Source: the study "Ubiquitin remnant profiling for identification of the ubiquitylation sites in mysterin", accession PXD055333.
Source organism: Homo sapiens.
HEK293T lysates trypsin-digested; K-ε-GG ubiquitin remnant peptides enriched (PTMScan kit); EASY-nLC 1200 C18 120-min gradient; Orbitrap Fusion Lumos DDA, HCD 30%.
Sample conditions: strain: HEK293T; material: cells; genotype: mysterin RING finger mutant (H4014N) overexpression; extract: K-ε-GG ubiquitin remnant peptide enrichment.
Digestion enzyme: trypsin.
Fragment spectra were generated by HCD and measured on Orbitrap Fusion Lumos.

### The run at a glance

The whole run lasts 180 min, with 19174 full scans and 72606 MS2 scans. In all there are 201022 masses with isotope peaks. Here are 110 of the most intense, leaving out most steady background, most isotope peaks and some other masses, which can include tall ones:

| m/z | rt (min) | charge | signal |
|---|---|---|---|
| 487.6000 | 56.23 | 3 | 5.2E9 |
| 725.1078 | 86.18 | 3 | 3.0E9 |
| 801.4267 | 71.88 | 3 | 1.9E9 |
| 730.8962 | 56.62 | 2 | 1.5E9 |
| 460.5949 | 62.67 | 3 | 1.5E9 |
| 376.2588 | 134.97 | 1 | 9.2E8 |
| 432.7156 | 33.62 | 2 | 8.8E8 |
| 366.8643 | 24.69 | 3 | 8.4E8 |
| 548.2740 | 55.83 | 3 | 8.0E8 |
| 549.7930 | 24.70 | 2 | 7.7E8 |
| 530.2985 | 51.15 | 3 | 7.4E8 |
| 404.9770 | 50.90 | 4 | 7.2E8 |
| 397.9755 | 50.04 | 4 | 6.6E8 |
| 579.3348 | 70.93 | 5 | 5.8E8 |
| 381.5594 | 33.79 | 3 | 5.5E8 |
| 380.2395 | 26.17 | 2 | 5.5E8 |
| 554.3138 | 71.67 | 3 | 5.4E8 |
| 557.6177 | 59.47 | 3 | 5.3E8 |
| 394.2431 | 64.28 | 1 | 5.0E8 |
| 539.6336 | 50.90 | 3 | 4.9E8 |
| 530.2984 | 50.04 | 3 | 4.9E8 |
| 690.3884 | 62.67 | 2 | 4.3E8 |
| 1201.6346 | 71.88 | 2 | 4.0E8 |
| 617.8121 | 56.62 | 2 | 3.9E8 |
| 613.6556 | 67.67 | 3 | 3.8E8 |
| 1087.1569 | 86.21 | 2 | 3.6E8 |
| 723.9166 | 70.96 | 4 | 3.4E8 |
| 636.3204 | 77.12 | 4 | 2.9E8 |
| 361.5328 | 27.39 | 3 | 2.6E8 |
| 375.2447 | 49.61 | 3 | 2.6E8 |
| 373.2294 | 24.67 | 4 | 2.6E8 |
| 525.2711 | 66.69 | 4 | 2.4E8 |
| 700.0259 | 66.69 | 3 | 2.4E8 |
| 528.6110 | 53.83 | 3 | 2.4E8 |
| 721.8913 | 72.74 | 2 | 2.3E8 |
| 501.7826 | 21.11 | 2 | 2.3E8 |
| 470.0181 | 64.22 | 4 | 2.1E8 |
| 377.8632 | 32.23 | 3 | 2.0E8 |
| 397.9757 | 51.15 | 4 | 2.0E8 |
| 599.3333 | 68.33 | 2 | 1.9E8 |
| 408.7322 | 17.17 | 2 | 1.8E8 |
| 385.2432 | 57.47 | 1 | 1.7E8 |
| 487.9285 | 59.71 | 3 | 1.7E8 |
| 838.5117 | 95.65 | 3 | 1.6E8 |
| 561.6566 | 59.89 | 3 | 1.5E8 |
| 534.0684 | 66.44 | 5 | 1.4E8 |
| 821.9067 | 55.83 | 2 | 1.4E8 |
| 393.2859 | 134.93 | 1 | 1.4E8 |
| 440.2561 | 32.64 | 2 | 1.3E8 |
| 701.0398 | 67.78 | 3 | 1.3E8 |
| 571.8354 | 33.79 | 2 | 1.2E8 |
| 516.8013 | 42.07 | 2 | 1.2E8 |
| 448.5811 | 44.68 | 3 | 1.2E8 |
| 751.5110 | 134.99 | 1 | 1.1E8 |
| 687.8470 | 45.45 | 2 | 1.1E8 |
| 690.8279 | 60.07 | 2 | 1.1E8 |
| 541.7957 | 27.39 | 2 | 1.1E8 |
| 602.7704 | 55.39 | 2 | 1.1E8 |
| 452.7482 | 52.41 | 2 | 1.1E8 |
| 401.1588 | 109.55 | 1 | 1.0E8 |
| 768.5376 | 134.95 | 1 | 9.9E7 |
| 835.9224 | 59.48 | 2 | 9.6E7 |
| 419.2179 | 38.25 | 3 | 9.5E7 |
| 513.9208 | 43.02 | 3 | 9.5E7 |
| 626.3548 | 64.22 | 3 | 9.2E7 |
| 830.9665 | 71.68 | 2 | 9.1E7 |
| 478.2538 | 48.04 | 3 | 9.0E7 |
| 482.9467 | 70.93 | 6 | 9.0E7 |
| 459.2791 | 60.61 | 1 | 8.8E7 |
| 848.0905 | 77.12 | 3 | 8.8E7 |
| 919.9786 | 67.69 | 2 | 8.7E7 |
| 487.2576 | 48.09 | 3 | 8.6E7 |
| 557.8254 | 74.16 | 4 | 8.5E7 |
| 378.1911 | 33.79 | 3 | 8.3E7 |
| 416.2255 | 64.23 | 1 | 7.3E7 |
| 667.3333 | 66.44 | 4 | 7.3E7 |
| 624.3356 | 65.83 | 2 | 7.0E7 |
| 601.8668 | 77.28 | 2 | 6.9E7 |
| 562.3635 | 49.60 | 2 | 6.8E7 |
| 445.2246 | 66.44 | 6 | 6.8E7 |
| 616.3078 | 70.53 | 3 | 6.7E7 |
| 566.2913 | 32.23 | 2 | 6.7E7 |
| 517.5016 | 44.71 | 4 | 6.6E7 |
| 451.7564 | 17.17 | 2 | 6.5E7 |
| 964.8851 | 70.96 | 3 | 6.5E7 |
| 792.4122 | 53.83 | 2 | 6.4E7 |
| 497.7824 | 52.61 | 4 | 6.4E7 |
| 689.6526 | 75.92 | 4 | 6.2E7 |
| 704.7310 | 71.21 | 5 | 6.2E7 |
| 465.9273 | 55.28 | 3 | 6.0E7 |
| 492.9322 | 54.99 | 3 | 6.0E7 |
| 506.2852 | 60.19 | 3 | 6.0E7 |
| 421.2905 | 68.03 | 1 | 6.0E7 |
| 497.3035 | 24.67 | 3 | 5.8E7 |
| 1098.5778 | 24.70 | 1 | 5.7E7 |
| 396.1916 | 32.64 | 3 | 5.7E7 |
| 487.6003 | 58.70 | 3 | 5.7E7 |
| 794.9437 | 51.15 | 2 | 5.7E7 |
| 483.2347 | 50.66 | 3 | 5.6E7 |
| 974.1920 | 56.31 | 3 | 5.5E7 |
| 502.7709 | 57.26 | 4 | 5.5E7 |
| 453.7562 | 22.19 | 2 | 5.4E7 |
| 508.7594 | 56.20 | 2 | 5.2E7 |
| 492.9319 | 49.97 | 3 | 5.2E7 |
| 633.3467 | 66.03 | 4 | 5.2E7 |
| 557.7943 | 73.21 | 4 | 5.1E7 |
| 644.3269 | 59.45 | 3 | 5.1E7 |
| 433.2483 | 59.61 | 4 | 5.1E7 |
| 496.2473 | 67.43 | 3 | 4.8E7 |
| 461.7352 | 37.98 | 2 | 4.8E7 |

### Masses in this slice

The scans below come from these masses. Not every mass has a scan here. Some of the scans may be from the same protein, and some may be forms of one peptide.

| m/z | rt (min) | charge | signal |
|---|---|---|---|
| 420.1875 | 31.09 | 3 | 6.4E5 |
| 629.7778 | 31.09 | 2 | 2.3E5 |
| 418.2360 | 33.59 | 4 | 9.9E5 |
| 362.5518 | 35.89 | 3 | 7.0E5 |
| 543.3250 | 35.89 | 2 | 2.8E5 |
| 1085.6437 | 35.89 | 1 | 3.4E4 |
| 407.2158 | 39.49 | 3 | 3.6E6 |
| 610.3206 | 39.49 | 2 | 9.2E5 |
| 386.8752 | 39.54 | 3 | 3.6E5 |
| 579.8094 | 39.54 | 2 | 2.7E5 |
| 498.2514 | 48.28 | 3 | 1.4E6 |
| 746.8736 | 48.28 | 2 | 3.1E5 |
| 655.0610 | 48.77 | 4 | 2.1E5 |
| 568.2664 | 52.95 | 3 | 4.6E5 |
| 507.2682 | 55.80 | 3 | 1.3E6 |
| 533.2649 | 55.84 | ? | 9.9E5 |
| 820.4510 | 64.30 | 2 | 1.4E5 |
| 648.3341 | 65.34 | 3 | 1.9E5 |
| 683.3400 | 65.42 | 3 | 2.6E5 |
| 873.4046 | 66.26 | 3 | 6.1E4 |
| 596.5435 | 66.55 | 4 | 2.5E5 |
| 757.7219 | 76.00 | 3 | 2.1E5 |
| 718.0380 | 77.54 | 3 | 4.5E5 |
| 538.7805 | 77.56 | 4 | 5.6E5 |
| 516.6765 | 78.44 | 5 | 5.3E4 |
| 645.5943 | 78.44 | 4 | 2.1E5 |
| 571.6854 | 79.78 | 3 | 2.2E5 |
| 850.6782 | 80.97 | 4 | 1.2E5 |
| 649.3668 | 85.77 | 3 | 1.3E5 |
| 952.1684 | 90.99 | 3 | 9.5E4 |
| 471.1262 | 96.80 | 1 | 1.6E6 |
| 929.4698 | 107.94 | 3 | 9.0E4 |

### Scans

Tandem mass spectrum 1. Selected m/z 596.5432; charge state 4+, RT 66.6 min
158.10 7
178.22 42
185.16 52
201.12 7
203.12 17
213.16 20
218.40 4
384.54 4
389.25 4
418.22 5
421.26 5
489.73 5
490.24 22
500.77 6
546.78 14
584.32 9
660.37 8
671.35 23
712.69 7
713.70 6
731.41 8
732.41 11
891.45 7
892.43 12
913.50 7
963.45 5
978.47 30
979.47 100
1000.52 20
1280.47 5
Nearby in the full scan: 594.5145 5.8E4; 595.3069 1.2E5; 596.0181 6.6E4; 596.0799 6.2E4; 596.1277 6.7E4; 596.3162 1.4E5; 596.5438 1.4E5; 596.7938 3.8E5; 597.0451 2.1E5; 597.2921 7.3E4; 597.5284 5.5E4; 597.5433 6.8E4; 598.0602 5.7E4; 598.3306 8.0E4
ID: MVQVHELSC[Carbamidomethyl]EGISK[GG]SYVFR [90%]
Ion assignments: y3+ +VFR = 421.26; y4+ +Y = 584.32; y5+ +S = 671.35; y6+ +K[GG] = 913.50; y7+ +S = 1000.52; y7++ = 500.77; y15++ = 963.45; a2+ = 203.12

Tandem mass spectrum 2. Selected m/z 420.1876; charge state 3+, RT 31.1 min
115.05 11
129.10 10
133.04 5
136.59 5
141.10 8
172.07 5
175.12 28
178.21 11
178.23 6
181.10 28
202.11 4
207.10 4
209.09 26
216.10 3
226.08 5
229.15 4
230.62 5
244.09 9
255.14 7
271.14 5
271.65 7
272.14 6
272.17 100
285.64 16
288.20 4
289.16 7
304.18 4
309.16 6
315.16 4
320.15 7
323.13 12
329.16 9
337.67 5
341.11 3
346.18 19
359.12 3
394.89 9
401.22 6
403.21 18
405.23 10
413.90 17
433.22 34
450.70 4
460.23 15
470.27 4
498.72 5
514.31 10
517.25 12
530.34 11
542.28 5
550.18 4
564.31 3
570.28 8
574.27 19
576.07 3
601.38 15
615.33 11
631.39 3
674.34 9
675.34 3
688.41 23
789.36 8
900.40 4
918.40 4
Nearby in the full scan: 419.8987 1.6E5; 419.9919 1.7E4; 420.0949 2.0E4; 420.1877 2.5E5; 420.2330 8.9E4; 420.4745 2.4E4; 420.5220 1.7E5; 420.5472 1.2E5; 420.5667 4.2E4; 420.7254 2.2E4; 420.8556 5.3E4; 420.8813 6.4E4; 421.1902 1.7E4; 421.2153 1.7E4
ID: EPNEDC[Carbamidomethyl]K[GG]PR [99%]
Ion assignments: y1+ +R = 175.12; y2+ +P = 272.17; y2++ = 136.59; y3+ +K[GG] = 514.31; y4+ +C[Carbamidomethyl] = 674.34; y4++ = 337.67; y5+ +D = 789.36; y6+ +E = 918.40; y2-NH3+ = 255.14; y4-NH3++ = 329.16; y6-H2O+ = 900.40; y6-H2O++ = 450.70; b2-H2O+ = 209.09; b3-H2O+ = 323.13; int(NED-H2O) = 341.11; int(NED) = 359.12; Imm-C(cam) = 133.04

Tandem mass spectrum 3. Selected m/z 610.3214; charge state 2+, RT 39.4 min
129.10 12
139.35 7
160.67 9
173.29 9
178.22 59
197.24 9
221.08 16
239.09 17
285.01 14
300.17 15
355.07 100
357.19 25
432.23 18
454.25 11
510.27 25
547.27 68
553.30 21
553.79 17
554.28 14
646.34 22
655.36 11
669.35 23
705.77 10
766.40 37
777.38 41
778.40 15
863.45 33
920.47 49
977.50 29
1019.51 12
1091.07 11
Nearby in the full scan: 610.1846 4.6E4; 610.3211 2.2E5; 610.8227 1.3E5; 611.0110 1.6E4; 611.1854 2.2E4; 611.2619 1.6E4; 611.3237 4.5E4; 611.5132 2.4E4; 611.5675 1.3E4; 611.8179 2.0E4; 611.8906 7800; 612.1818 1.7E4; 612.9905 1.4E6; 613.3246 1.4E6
ID: K[GG]GGPPPPNWR [99%]
Ion assignments: y5+ = 669.35; y6+ +P = 766.40; y7+ +P = 863.45; y7++ = 432.23; y8+ +G = 920.47; y9+ +G = 977.50; b2+ +K[GG]G = 300.17; b3+ +G = 357.19; b4+ +P = 454.25; y4-H2O+ = 554.28

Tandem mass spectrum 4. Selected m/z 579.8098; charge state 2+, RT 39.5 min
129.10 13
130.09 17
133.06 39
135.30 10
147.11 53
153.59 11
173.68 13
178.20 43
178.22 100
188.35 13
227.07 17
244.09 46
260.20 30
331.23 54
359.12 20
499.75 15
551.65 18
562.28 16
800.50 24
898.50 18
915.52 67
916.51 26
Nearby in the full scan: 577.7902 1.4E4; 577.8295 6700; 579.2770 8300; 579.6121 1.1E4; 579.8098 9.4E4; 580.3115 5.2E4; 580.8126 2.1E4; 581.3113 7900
ID: DQDNK[GG]IAIK [99%]
Ion assignments: y1+ +K = 147.11; y2+ +I = 260.20; y3+ +A = 331.23; y6+ +NK[GG]I = 800.50; y7+ +D = 915.52; b2+ +DQ = 244.09; b3+ +D = 359.12; y1-H2O+ = 129.10; y1-NH3+ = 130.09; y7-NH3+ = 898.50; b2-NH3+ = 227.07

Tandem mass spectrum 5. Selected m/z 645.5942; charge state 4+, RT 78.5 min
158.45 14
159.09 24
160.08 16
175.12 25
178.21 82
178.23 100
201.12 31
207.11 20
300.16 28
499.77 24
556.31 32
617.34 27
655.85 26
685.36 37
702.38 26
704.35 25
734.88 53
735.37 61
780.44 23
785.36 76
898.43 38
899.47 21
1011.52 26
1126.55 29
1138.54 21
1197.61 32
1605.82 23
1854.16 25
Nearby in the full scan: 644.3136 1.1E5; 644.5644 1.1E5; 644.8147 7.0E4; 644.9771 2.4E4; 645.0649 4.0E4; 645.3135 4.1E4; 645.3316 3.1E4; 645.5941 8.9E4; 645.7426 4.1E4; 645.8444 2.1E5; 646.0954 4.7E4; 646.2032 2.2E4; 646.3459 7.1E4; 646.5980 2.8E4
ID: SALRQEK[GG]ALSAIADLLTNEHER [99%]
Ion assignments: y1+ +R = 175.12; y6+ = 785.36; y7+ +L = 898.43; y8+ +L = 1011.52; y9+ +D = 1126.55; y10+ +A = 1197.61; y11++ +I = 655.85; y13++ +SA = 734.88; b5+ = 556.31; b6+ +E = 685.36; b8++ +K[GG]A = 499.77; int(LS) = 201.12; int(IAD) = 300.16

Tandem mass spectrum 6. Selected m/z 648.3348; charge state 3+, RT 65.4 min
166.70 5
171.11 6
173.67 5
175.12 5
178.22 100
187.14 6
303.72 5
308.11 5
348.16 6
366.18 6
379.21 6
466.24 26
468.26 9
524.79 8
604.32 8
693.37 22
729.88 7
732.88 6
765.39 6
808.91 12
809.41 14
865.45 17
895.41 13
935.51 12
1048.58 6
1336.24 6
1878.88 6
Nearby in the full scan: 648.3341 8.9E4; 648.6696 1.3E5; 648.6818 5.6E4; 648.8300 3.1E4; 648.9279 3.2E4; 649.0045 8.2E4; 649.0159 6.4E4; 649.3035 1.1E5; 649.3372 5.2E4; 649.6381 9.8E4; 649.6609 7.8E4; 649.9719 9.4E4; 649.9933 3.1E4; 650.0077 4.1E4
ID: EVHLGAC[Carbamidomethyl]GALK[GG]NISFGR [99%]
Ion assignments: y1+ +R = 175.12; y3+ +FG = 379.21; y4+ +S = 466.24; y6+ +NI = 693.37; y7+ +K[GG] = 935.51; y7++ = 468.26; y8+ +L = 1048.58; y8++ = 524.79; y13++ = 732.88; b3+ +EVH = 366.18; b9+ = 895.41; b3-H2O+ = 348.16

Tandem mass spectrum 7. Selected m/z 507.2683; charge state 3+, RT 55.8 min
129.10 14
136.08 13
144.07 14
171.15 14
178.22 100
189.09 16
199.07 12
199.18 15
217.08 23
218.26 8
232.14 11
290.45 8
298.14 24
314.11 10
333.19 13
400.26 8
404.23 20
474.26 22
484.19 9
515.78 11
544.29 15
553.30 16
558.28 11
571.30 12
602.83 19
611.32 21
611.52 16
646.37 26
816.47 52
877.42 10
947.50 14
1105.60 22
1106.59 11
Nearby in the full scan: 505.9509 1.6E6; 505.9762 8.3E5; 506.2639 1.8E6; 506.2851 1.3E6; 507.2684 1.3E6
ID: DTVVGTMGLK[GG]ATGR [99%]
Ion assignments: y2+ +GR = 232.14; y3+ +T = 333.19; y4+ +A = 404.23; y5+ +K[GG] = 646.37; y7+ +GL = 816.47; y8+ +M = 947.50; y8++ = 474.26; y10++ +GT = 553.30; y11++ +V = 602.83; b2+ +DT = 217.08; y9-H2O++ = 515.78; y10-H2O++ = 544.29; b2-H2O+ = 199.07; b3-H2O+ = 298.14; a2+ = 189.09

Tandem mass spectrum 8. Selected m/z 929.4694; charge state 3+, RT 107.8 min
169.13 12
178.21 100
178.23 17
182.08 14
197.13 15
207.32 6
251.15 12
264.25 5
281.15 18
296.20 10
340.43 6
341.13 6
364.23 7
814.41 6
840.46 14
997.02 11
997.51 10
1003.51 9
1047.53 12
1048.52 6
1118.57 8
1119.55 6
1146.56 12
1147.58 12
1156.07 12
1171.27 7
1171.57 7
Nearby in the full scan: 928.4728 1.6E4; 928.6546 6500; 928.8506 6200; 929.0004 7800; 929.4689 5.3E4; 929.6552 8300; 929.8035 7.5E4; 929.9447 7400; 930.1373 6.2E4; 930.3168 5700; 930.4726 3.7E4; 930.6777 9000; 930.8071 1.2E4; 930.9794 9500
ID: LHISEFLYDK[GG]ALTFAETSEPVVY [90%]
Ion assignments: y1+ +Y = 182.08; y2+ +V = 281.15; b2+ +LH = 251.15; b3+ +I = 364.23; b7+ = 840.46; b8+ +Y = 1003.51; b9+ +D = 1118.57; b16++ = 997.02; b17++ +T = 1047.53; b13-H2O++ = 814.41; b19-H2O++ = 1146.56; int(PVV) = 296.20

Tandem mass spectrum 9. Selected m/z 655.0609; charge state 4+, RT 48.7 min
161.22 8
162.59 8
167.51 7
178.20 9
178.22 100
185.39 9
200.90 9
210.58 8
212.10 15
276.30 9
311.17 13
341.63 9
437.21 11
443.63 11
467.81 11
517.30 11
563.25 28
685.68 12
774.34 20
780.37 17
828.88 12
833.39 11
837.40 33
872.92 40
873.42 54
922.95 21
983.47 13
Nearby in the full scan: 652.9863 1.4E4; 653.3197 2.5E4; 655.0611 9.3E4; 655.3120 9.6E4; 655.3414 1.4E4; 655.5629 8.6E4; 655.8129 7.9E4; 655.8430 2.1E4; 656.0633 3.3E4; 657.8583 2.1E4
ID: YQEAAPNVANNTGPHAASC[Carbamidomethyl]FGAK[GG]K [65%]; else YQEAAPNVANNTGPHAASC[Carbamidomethyl]FGAKK[GG] [25%]
Localization is not certain.
Ion assignments, taking the likeliest candidate: y4+ = 517.30; y14++ = 780.37; y15++ +N = 837.40; y16++ +A = 872.92; y19+++ +PNV = 685.68; b5+ = 563.25; b7+ +PN = 774.34; b8+ +V = 873.42; y15-NH3++ = 828.88; int(PN) = 212.10; int(PNV) = 311.17

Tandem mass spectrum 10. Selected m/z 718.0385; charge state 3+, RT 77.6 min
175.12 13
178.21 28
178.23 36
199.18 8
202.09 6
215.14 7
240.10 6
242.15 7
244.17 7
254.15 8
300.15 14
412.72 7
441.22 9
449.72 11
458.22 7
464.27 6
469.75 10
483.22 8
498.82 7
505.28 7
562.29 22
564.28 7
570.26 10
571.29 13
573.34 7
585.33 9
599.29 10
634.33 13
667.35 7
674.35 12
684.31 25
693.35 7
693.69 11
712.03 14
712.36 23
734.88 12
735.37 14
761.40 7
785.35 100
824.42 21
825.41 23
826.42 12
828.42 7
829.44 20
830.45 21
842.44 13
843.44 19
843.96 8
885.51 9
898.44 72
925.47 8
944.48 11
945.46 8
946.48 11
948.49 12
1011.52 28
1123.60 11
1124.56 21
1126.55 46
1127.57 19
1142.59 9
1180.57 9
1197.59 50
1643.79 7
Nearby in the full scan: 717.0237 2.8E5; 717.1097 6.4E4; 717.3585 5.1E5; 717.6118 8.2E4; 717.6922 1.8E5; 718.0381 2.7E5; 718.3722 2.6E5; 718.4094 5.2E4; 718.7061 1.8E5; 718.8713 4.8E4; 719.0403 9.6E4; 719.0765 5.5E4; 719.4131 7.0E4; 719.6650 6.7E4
Compared with scan 5, the neutral mass is about 427.25 Da lighter. Shared peaks include that scan's y1+, y6+, y7+, y8+, y9+, y10+ and y13++.
ID: QEK[GG]ALSAIADLLTNEHER [99%]
Ion assignments: y1+ +R = 175.12; y3+ +HE = 441.22; y4+ +E = 570.26; y5+ +N = 684.31; y6+ +T = 785.35; y7+ +L = 898.44; y7++ = 449.72; y8+ +L = 1011.52; y9+ +D = 1126.55; y10+ +A = 1197.59; y10++ = 599.29; y13++ +SAI = 734.88; b4+ = 571.29; b7+ +LSA = 842.44; y10-NH3+ = 1180.57; b2-H2O+ = 240.10; b3-NH3+ = 483.22; b5-NH3+ = 667.35; b7-H2O+ = 824.42; b7-NH3+ = 825.41; b7-H2O++ = 412.72; b8-NH3++ = 469.75; b9-NH3++ = 505.28; b10-NH3+ = 1124.56; b10-H2O++ = 562.29; precursor-H2O+++ = 712.03; precursor-NH3+++ = 712.36; int(LT) = 215.14; int(IAD) = 300.15; int(LTNE) = 458.22; y13++ isotope = 735.37

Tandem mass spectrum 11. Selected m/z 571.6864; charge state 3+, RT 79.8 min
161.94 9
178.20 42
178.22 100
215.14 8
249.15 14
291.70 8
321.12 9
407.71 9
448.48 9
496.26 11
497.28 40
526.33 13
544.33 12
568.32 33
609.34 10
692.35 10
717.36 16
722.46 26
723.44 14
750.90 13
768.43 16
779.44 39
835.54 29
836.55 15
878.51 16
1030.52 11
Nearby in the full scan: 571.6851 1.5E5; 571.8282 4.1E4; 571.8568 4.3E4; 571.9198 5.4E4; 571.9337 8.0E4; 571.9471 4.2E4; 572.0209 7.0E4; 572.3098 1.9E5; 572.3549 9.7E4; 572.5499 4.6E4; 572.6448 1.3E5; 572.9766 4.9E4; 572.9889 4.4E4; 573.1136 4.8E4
ID: LK[GG]GIPVLVGLLDHPK [90%]
Ion assignments: y4+ = 496.26; y5+ +L = 609.34; y7+ +GL = 779.44; y8+ +V = 878.51; b4+ = 526.33; b6+ +PV = 722.46; b7+ +L = 835.54

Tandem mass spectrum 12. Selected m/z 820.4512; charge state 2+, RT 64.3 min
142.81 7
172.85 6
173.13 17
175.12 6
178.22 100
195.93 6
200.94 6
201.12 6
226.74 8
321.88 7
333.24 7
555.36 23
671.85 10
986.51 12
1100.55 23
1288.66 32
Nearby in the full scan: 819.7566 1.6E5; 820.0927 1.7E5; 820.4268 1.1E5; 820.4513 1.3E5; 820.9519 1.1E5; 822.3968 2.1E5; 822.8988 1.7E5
ID: IAIK[GG]NC[Carbamidomethyl]DGVPALVR [90%]
Ion assignments: y1+ +R = 175.12; y5+ = 555.36; y9+ = 986.51; y10+ +N = 1100.55; y11++ +K[GG] = 671.85

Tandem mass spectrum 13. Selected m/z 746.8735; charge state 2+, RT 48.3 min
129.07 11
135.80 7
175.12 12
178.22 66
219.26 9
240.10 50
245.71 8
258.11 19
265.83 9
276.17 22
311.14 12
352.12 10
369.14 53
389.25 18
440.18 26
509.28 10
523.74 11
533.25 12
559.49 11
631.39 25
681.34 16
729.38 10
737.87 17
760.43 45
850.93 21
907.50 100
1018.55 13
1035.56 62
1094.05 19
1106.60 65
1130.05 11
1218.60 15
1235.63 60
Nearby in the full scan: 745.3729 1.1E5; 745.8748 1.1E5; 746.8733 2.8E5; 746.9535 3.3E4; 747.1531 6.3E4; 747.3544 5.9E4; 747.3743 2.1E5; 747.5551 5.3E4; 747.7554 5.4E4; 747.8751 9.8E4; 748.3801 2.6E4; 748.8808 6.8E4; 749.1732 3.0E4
ID: EQEAQFEK[GG]LTR [99%]
Ion assignments: y1+ +R = 175.12; y2+ +T = 276.17; y3+ +L = 389.25; y4+ +K[GG] = 631.39; y5+ +E = 760.43; y6+ +F = 907.50; y7+ +Q = 1035.56; y8+ +A = 1106.60; y9+ +E = 1235.63; b2+ +EQ = 258.11; y7-H2O++ = 509.28; b2-H2O+ = 240.10; b3-H2O+ = 369.14; b4-H2O+ = 440.18; precursor-H2O++ = 737.87

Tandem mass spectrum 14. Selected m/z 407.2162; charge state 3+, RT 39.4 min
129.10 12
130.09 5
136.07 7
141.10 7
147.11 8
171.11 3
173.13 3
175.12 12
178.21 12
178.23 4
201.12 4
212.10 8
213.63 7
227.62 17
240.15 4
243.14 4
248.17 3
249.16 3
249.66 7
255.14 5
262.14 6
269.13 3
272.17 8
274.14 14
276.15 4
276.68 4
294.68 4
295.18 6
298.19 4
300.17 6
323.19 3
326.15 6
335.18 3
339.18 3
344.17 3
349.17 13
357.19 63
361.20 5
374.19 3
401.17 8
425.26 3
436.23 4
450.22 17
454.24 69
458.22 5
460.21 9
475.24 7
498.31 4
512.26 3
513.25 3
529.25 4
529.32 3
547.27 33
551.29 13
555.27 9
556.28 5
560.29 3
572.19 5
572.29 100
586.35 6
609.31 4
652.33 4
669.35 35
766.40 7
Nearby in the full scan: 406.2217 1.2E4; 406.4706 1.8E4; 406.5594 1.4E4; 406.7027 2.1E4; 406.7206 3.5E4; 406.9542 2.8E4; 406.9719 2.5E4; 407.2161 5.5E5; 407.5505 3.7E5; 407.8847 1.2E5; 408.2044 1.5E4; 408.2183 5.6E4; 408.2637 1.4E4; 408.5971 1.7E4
Same neutral mass as scan 3, at another charge and at about the same time. Shared peaks include that scan's b2+, b3+, b4+, y5+ and y6+.
ID: K[GG]GGPPPPNWR [99%]
Ion assignments: y1+ +R = 175.12; y2+ +W = 361.20; y3+ +N = 475.24; y4+ +P = 572.29; y5+ +P = 669.35; y5++ = 335.18; y6+ +P = 766.40; b2+ +K[GG]G = 300.17; b3+ +G = 357.19; b4+ +P = 454.24; b4++ = 227.62; b5+ +P = 551.29; b5++ = 276.15; y2-NH3+ = 344.17; y3-NH3+ = 458.22; y4-NH3+ = 555.27; b3-H2O+ = 339.18; b4-H2O+ = 436.23; a2+ = 272.17; int(PN) = 212.10

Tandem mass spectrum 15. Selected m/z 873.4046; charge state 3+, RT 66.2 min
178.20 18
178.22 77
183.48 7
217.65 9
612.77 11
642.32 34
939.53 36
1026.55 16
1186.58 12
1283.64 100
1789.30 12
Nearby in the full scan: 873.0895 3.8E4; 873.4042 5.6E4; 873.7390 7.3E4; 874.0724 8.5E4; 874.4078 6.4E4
ID: QDMC[Carbamidomethyl]K[GG]AATESVPC[Carbamidomethyl]SPSPLAGEIR [60%]
Ion assignments: y9+ = 939.53; y10+ +S = 1026.55; y11+ +C[Carbamidomethyl] = 1186.58; y12+ +P = 1283.64; y12++ = 642.32

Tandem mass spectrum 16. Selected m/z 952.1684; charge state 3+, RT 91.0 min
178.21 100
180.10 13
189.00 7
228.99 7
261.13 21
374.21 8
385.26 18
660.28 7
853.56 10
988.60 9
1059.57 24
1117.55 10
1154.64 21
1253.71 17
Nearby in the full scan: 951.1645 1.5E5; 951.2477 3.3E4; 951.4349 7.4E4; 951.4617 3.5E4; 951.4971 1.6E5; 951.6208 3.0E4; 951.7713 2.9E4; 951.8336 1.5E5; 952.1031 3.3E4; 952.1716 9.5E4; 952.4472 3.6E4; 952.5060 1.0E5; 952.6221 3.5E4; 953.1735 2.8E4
ID: IM[Oxidation]LFTGGPPTQGPGMVVGDELK[GG]IPIR isolated at M+1 [85%]
Ion assignments: y3+ +PIR = 385.26; y6+ +LK[GG]I = 853.56; y9+ +GDE = 1154.64; y10+ +V = 1253.71; y19++ = 1059.57; b2+ +IM[Oxidation] = 261.13; b3+ +L = 374.21

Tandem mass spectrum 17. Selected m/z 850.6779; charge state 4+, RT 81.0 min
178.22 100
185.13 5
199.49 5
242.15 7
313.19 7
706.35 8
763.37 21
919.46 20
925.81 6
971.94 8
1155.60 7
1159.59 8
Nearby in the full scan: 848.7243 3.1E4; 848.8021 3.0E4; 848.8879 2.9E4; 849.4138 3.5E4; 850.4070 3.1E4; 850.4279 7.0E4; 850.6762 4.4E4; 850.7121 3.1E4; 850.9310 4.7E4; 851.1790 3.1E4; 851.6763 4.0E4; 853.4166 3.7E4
ID: IAGAIGPC[Carbamidomethyl]VSLNVK[GG]GPC[Carbamidomethyl]VSENELGVGGTSQWK isolated at M+1 [60%]
Ion assignments: y6+ = 706.35; y7+ +G = 763.37; y9+ +GV = 919.46; b2+ +IA = 185.13; b3+ +G = 242.15; b4+ +A = 313.19

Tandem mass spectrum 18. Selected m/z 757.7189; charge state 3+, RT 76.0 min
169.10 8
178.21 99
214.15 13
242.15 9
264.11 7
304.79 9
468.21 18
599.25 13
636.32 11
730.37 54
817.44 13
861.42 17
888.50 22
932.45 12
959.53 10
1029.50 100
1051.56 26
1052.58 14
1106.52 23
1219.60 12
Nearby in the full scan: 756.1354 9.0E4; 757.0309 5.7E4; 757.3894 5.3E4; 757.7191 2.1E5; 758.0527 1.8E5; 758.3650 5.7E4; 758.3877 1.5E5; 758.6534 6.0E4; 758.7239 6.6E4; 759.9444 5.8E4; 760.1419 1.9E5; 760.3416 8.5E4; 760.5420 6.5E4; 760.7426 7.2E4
ID: QIQDMLGLTK[GG]PAMPMQQAR [90%]
Ion assignments: y6+ = 730.37; y7+ +M = 861.42; y8+ +A = 932.45; y9+ +P = 1029.50; y10++ +K[GG] = 636.32; b2+ +QI = 242.15; b4-NH3+ = 468.21; b5-NH3+ = 599.25; a2+ = 214.15

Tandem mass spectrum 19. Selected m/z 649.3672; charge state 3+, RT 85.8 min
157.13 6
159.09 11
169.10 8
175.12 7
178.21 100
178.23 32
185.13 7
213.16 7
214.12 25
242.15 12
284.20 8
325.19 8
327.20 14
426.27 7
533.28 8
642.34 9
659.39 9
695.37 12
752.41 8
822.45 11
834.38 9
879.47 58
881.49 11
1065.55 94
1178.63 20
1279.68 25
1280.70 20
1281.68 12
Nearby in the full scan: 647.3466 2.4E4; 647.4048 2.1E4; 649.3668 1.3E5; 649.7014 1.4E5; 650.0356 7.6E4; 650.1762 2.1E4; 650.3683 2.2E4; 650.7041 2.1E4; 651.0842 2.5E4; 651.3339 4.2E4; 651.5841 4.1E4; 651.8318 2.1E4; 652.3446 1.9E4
ID: AAALVLQTIWGYK[GG]ELR [99%]
Ion assignments: y1+ +R = 175.12; y4+ +K[GG]EL = 659.39; y5+ +Y = 822.45; y6+ +G = 879.47; y7+ +W = 1065.55; y7++ = 533.28; y8+ +I = 1178.63; y9+ +T = 1279.68; b3+ +AAA = 214.12; b4+ +L = 327.20; b5+ +V = 426.27; y10-H2O++ = 695.37; y11-NH3++ = 752.41; int(AL-CO) = 157.13; int(AL) = 185.13; int(LV) = 213.16; int(LQ) = 242.15; int(ALV) = 284.20; Imm-W = 159.09

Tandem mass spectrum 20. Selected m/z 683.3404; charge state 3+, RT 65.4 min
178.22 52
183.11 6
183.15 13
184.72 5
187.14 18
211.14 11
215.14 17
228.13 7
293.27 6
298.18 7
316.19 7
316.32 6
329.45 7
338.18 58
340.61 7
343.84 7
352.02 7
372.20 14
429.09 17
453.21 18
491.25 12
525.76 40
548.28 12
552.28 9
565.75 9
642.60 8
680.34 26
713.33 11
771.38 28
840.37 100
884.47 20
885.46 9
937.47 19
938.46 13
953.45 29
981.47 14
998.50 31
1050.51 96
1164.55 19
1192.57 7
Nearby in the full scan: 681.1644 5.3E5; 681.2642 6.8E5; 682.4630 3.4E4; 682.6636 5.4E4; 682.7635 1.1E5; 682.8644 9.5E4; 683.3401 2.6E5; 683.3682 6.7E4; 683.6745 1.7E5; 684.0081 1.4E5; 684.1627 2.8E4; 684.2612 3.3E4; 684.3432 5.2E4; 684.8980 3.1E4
ID: PTC[Carbamidomethyl]K[GG]AVLNPLC[Carbamidomethyl]QVDYR [99%]
Ion assignments: y2+ +YR = 338.18; y3+ +D = 453.21; y4+ +V = 552.28; y5+ +Q = 680.34; y6+ +C[Carbamidomethyl] = 840.37; y7+ +L = 953.45; y8+ +P = 1050.51; y8++ = 525.76; y9+ +N = 1164.55; b6+ = 771.38; b7+ +L = 884.47; b8+ +N = 998.50; b8-NH3+ = 981.47; b8-NH3++ = 491.25; int(PL-CO) = 183.15; int(PL) = 211.14; int(LN) = 228.13; int(PLC[Carbamidomethyl]QVD) = 713.33

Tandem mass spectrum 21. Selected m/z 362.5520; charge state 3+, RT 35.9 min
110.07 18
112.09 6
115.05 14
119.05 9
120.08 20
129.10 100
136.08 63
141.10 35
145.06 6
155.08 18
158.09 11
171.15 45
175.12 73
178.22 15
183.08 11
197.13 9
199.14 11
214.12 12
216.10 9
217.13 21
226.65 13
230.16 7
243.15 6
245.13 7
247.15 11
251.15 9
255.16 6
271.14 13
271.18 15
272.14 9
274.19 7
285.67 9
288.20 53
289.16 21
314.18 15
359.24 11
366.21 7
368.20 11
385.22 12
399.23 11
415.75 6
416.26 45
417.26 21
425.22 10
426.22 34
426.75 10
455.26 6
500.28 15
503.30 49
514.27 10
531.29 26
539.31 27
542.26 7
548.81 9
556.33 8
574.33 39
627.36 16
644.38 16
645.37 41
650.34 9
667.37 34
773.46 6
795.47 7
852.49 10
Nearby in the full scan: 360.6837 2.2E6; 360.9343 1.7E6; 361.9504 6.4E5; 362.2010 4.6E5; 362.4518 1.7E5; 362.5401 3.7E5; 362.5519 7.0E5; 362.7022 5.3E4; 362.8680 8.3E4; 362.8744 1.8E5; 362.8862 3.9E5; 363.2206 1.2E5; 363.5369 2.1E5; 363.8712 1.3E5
ID: VVK[GG]AASGALR [99%]
Ion assignments: y1+ +R = 175.12; y2+ +L = 288.20; y3+ +A = 359.24; y4+ +G = 416.26; y5+ +S = 503.30; y6+ +A = 574.33; y7+ +A = 645.37; b2+ +VV = 199.14; y1-NH3+ = 158.09; y2-NH3+ = 271.18; y4-NH3+ = 399.23; y5-H2O++ = 243.15; y6-H2O+ = 556.33; y7-H2O+ = 627.36; y7-H2O++ = 314.18; a2+ = 171.15; int(ASG) = 216.10; int(K[GG]AA) = 385.22; Imm-R-NH3 = 112.09

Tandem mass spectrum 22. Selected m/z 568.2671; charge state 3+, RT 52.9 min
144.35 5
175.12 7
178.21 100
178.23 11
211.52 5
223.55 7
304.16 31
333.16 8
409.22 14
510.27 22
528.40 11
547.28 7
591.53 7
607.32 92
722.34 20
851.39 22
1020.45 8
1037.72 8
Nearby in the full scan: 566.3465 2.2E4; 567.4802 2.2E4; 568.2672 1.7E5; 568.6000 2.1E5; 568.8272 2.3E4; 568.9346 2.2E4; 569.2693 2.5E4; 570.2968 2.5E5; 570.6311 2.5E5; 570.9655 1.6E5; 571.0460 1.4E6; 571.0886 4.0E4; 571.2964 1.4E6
ID: FGQYNK[GG]EDPTSFR [99%]
Ion assignments: y1+ +R = 175.12; y3+ +SF = 409.22; y4+ +T = 510.27; y5+ +P = 607.32; y5++ = 304.16; y6+ +D = 722.34; y7+ +E = 851.39; y8++ +K[GG] = 547.28; b3+ +FGQ = 333.16

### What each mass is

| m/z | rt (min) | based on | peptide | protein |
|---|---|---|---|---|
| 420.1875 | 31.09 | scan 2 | EPNEDC[Carbamidomethyl]K[GG]PR | CTNND1 |
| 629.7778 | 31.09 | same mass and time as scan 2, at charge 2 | EPNEDC[Carbamidomethyl]K[GG]PR | CTNND1 |
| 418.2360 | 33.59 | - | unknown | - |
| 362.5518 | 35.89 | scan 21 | VVK[GG]AASGALR | CTNND1 |
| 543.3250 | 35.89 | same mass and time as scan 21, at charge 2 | VVK[GG]AASGALR | CTNND1 |
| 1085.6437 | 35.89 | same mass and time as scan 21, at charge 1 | VVK[GG]AASGALR | CTNND1 |
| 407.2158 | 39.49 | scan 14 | K[GG]GGPPPPNWR | CTNND1 |
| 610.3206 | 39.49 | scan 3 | K[GG]GGPPPPNWR | CTNND1 |
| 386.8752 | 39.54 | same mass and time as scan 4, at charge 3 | DQDNK[GG]IAIK | CTNND1 |
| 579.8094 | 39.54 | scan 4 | DQDNK[GG]IAIK | CTNND1 |
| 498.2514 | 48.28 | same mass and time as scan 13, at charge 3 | EQEAQFEK[GG]LTR | CTNND1 |
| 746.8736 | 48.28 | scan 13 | EQEAQFEK[GG]LTR | CTNND1 |
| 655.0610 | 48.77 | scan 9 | YQEAAPNVANNTGPHAASC[Carbamidomethyl]FGAK[GG]K (site uncertain) | CTNND1 |
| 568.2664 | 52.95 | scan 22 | FGQYNK[GG]EDPTSFR | SEC23B |
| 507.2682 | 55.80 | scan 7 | DTVVGTMGLK[GG]ATGR | SIRT6 |
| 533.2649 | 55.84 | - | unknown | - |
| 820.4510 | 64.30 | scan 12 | IAIK[GG]NC[Carbamidomethyl]DGVPALVR | CTNND1 |
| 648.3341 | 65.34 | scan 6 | EVHLGAC[Carbamidomethyl]GALK[GG]NISFGR | CTNND1 |
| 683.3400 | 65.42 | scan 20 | PTC[Carbamidomethyl]K[GG]AVLNPLC[Carbamidomethyl]QVDYR | SEC23B |
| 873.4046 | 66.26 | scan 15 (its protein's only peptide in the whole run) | QDMC[Carbamidomethyl]K[GG]AATESVPC[Carbamidomethyl]SPSPLAGEIR (uncertain) | C19orf47, if the peptide is right (rests on one peptide) |
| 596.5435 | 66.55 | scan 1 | MVQVHELSC[Carbamidomethyl]EGISK[GG]SYVFR | SEC23B |
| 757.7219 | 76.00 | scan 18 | QIQDMLGLTK[GG]PAMPMQQAR | SEC23B |
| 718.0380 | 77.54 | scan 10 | QEK[GG]ALSAIADLLTNEHER | CTNND1 |
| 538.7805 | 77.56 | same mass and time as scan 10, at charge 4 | QEK[GG]ALSAIADLLTNEHER | CTNND1 |
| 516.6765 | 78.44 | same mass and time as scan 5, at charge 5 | SALRQEK[GG]ALSAIADLLTNEHER | CTNND1 |
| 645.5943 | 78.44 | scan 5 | SALRQEK[GG]ALSAIADLLTNEHER | CTNND1 |
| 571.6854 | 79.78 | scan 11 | LK[GG]GIPVLVGLLDHPK | CTNND1 |
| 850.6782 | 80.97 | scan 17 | IAGAIGPC[Carbamidomethyl]VSLNVK[GG]GPC[Carbamidomethyl]VSENELGVGGTSQWK isolated at M+1 (uncertain) | SEC23B, if the peptide is right |
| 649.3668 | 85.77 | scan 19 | AAALVLQTIWGYK[GG]ELR | CTNND1 |
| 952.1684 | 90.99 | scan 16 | IM[Oxidation]LFTGGPPTQGPGMVVGDELK[GG]IPIR isolated at M+1 | SEC23B |
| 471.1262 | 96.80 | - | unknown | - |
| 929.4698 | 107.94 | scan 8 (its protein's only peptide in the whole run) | LHISEFLYDK[GG]ALTFAETSEPVVY | DHX57 (rests on one peptide) |

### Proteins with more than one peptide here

- Scans 1, 16, 18, 20 and 22: 5 peptides of Protein transport protein Sec23B (SEC23B, Q15437). These scans cover residues 64-79, 172-190, 199-217, 288-313 and 559-571 of its 767 residues. Scan 17 may belong here too.
- Scans 2, 3, 4, 5, 6, 9, 10, 11, 12, 13, 14, 19 and 21: 12 peptides of Catenin delta-1 (CTNND1, O60716). These scans cover residues 18-28, 355-364, 407-421, 423-458, 511-519, 600-623, 704-735 and 821-836 of its 968 residues.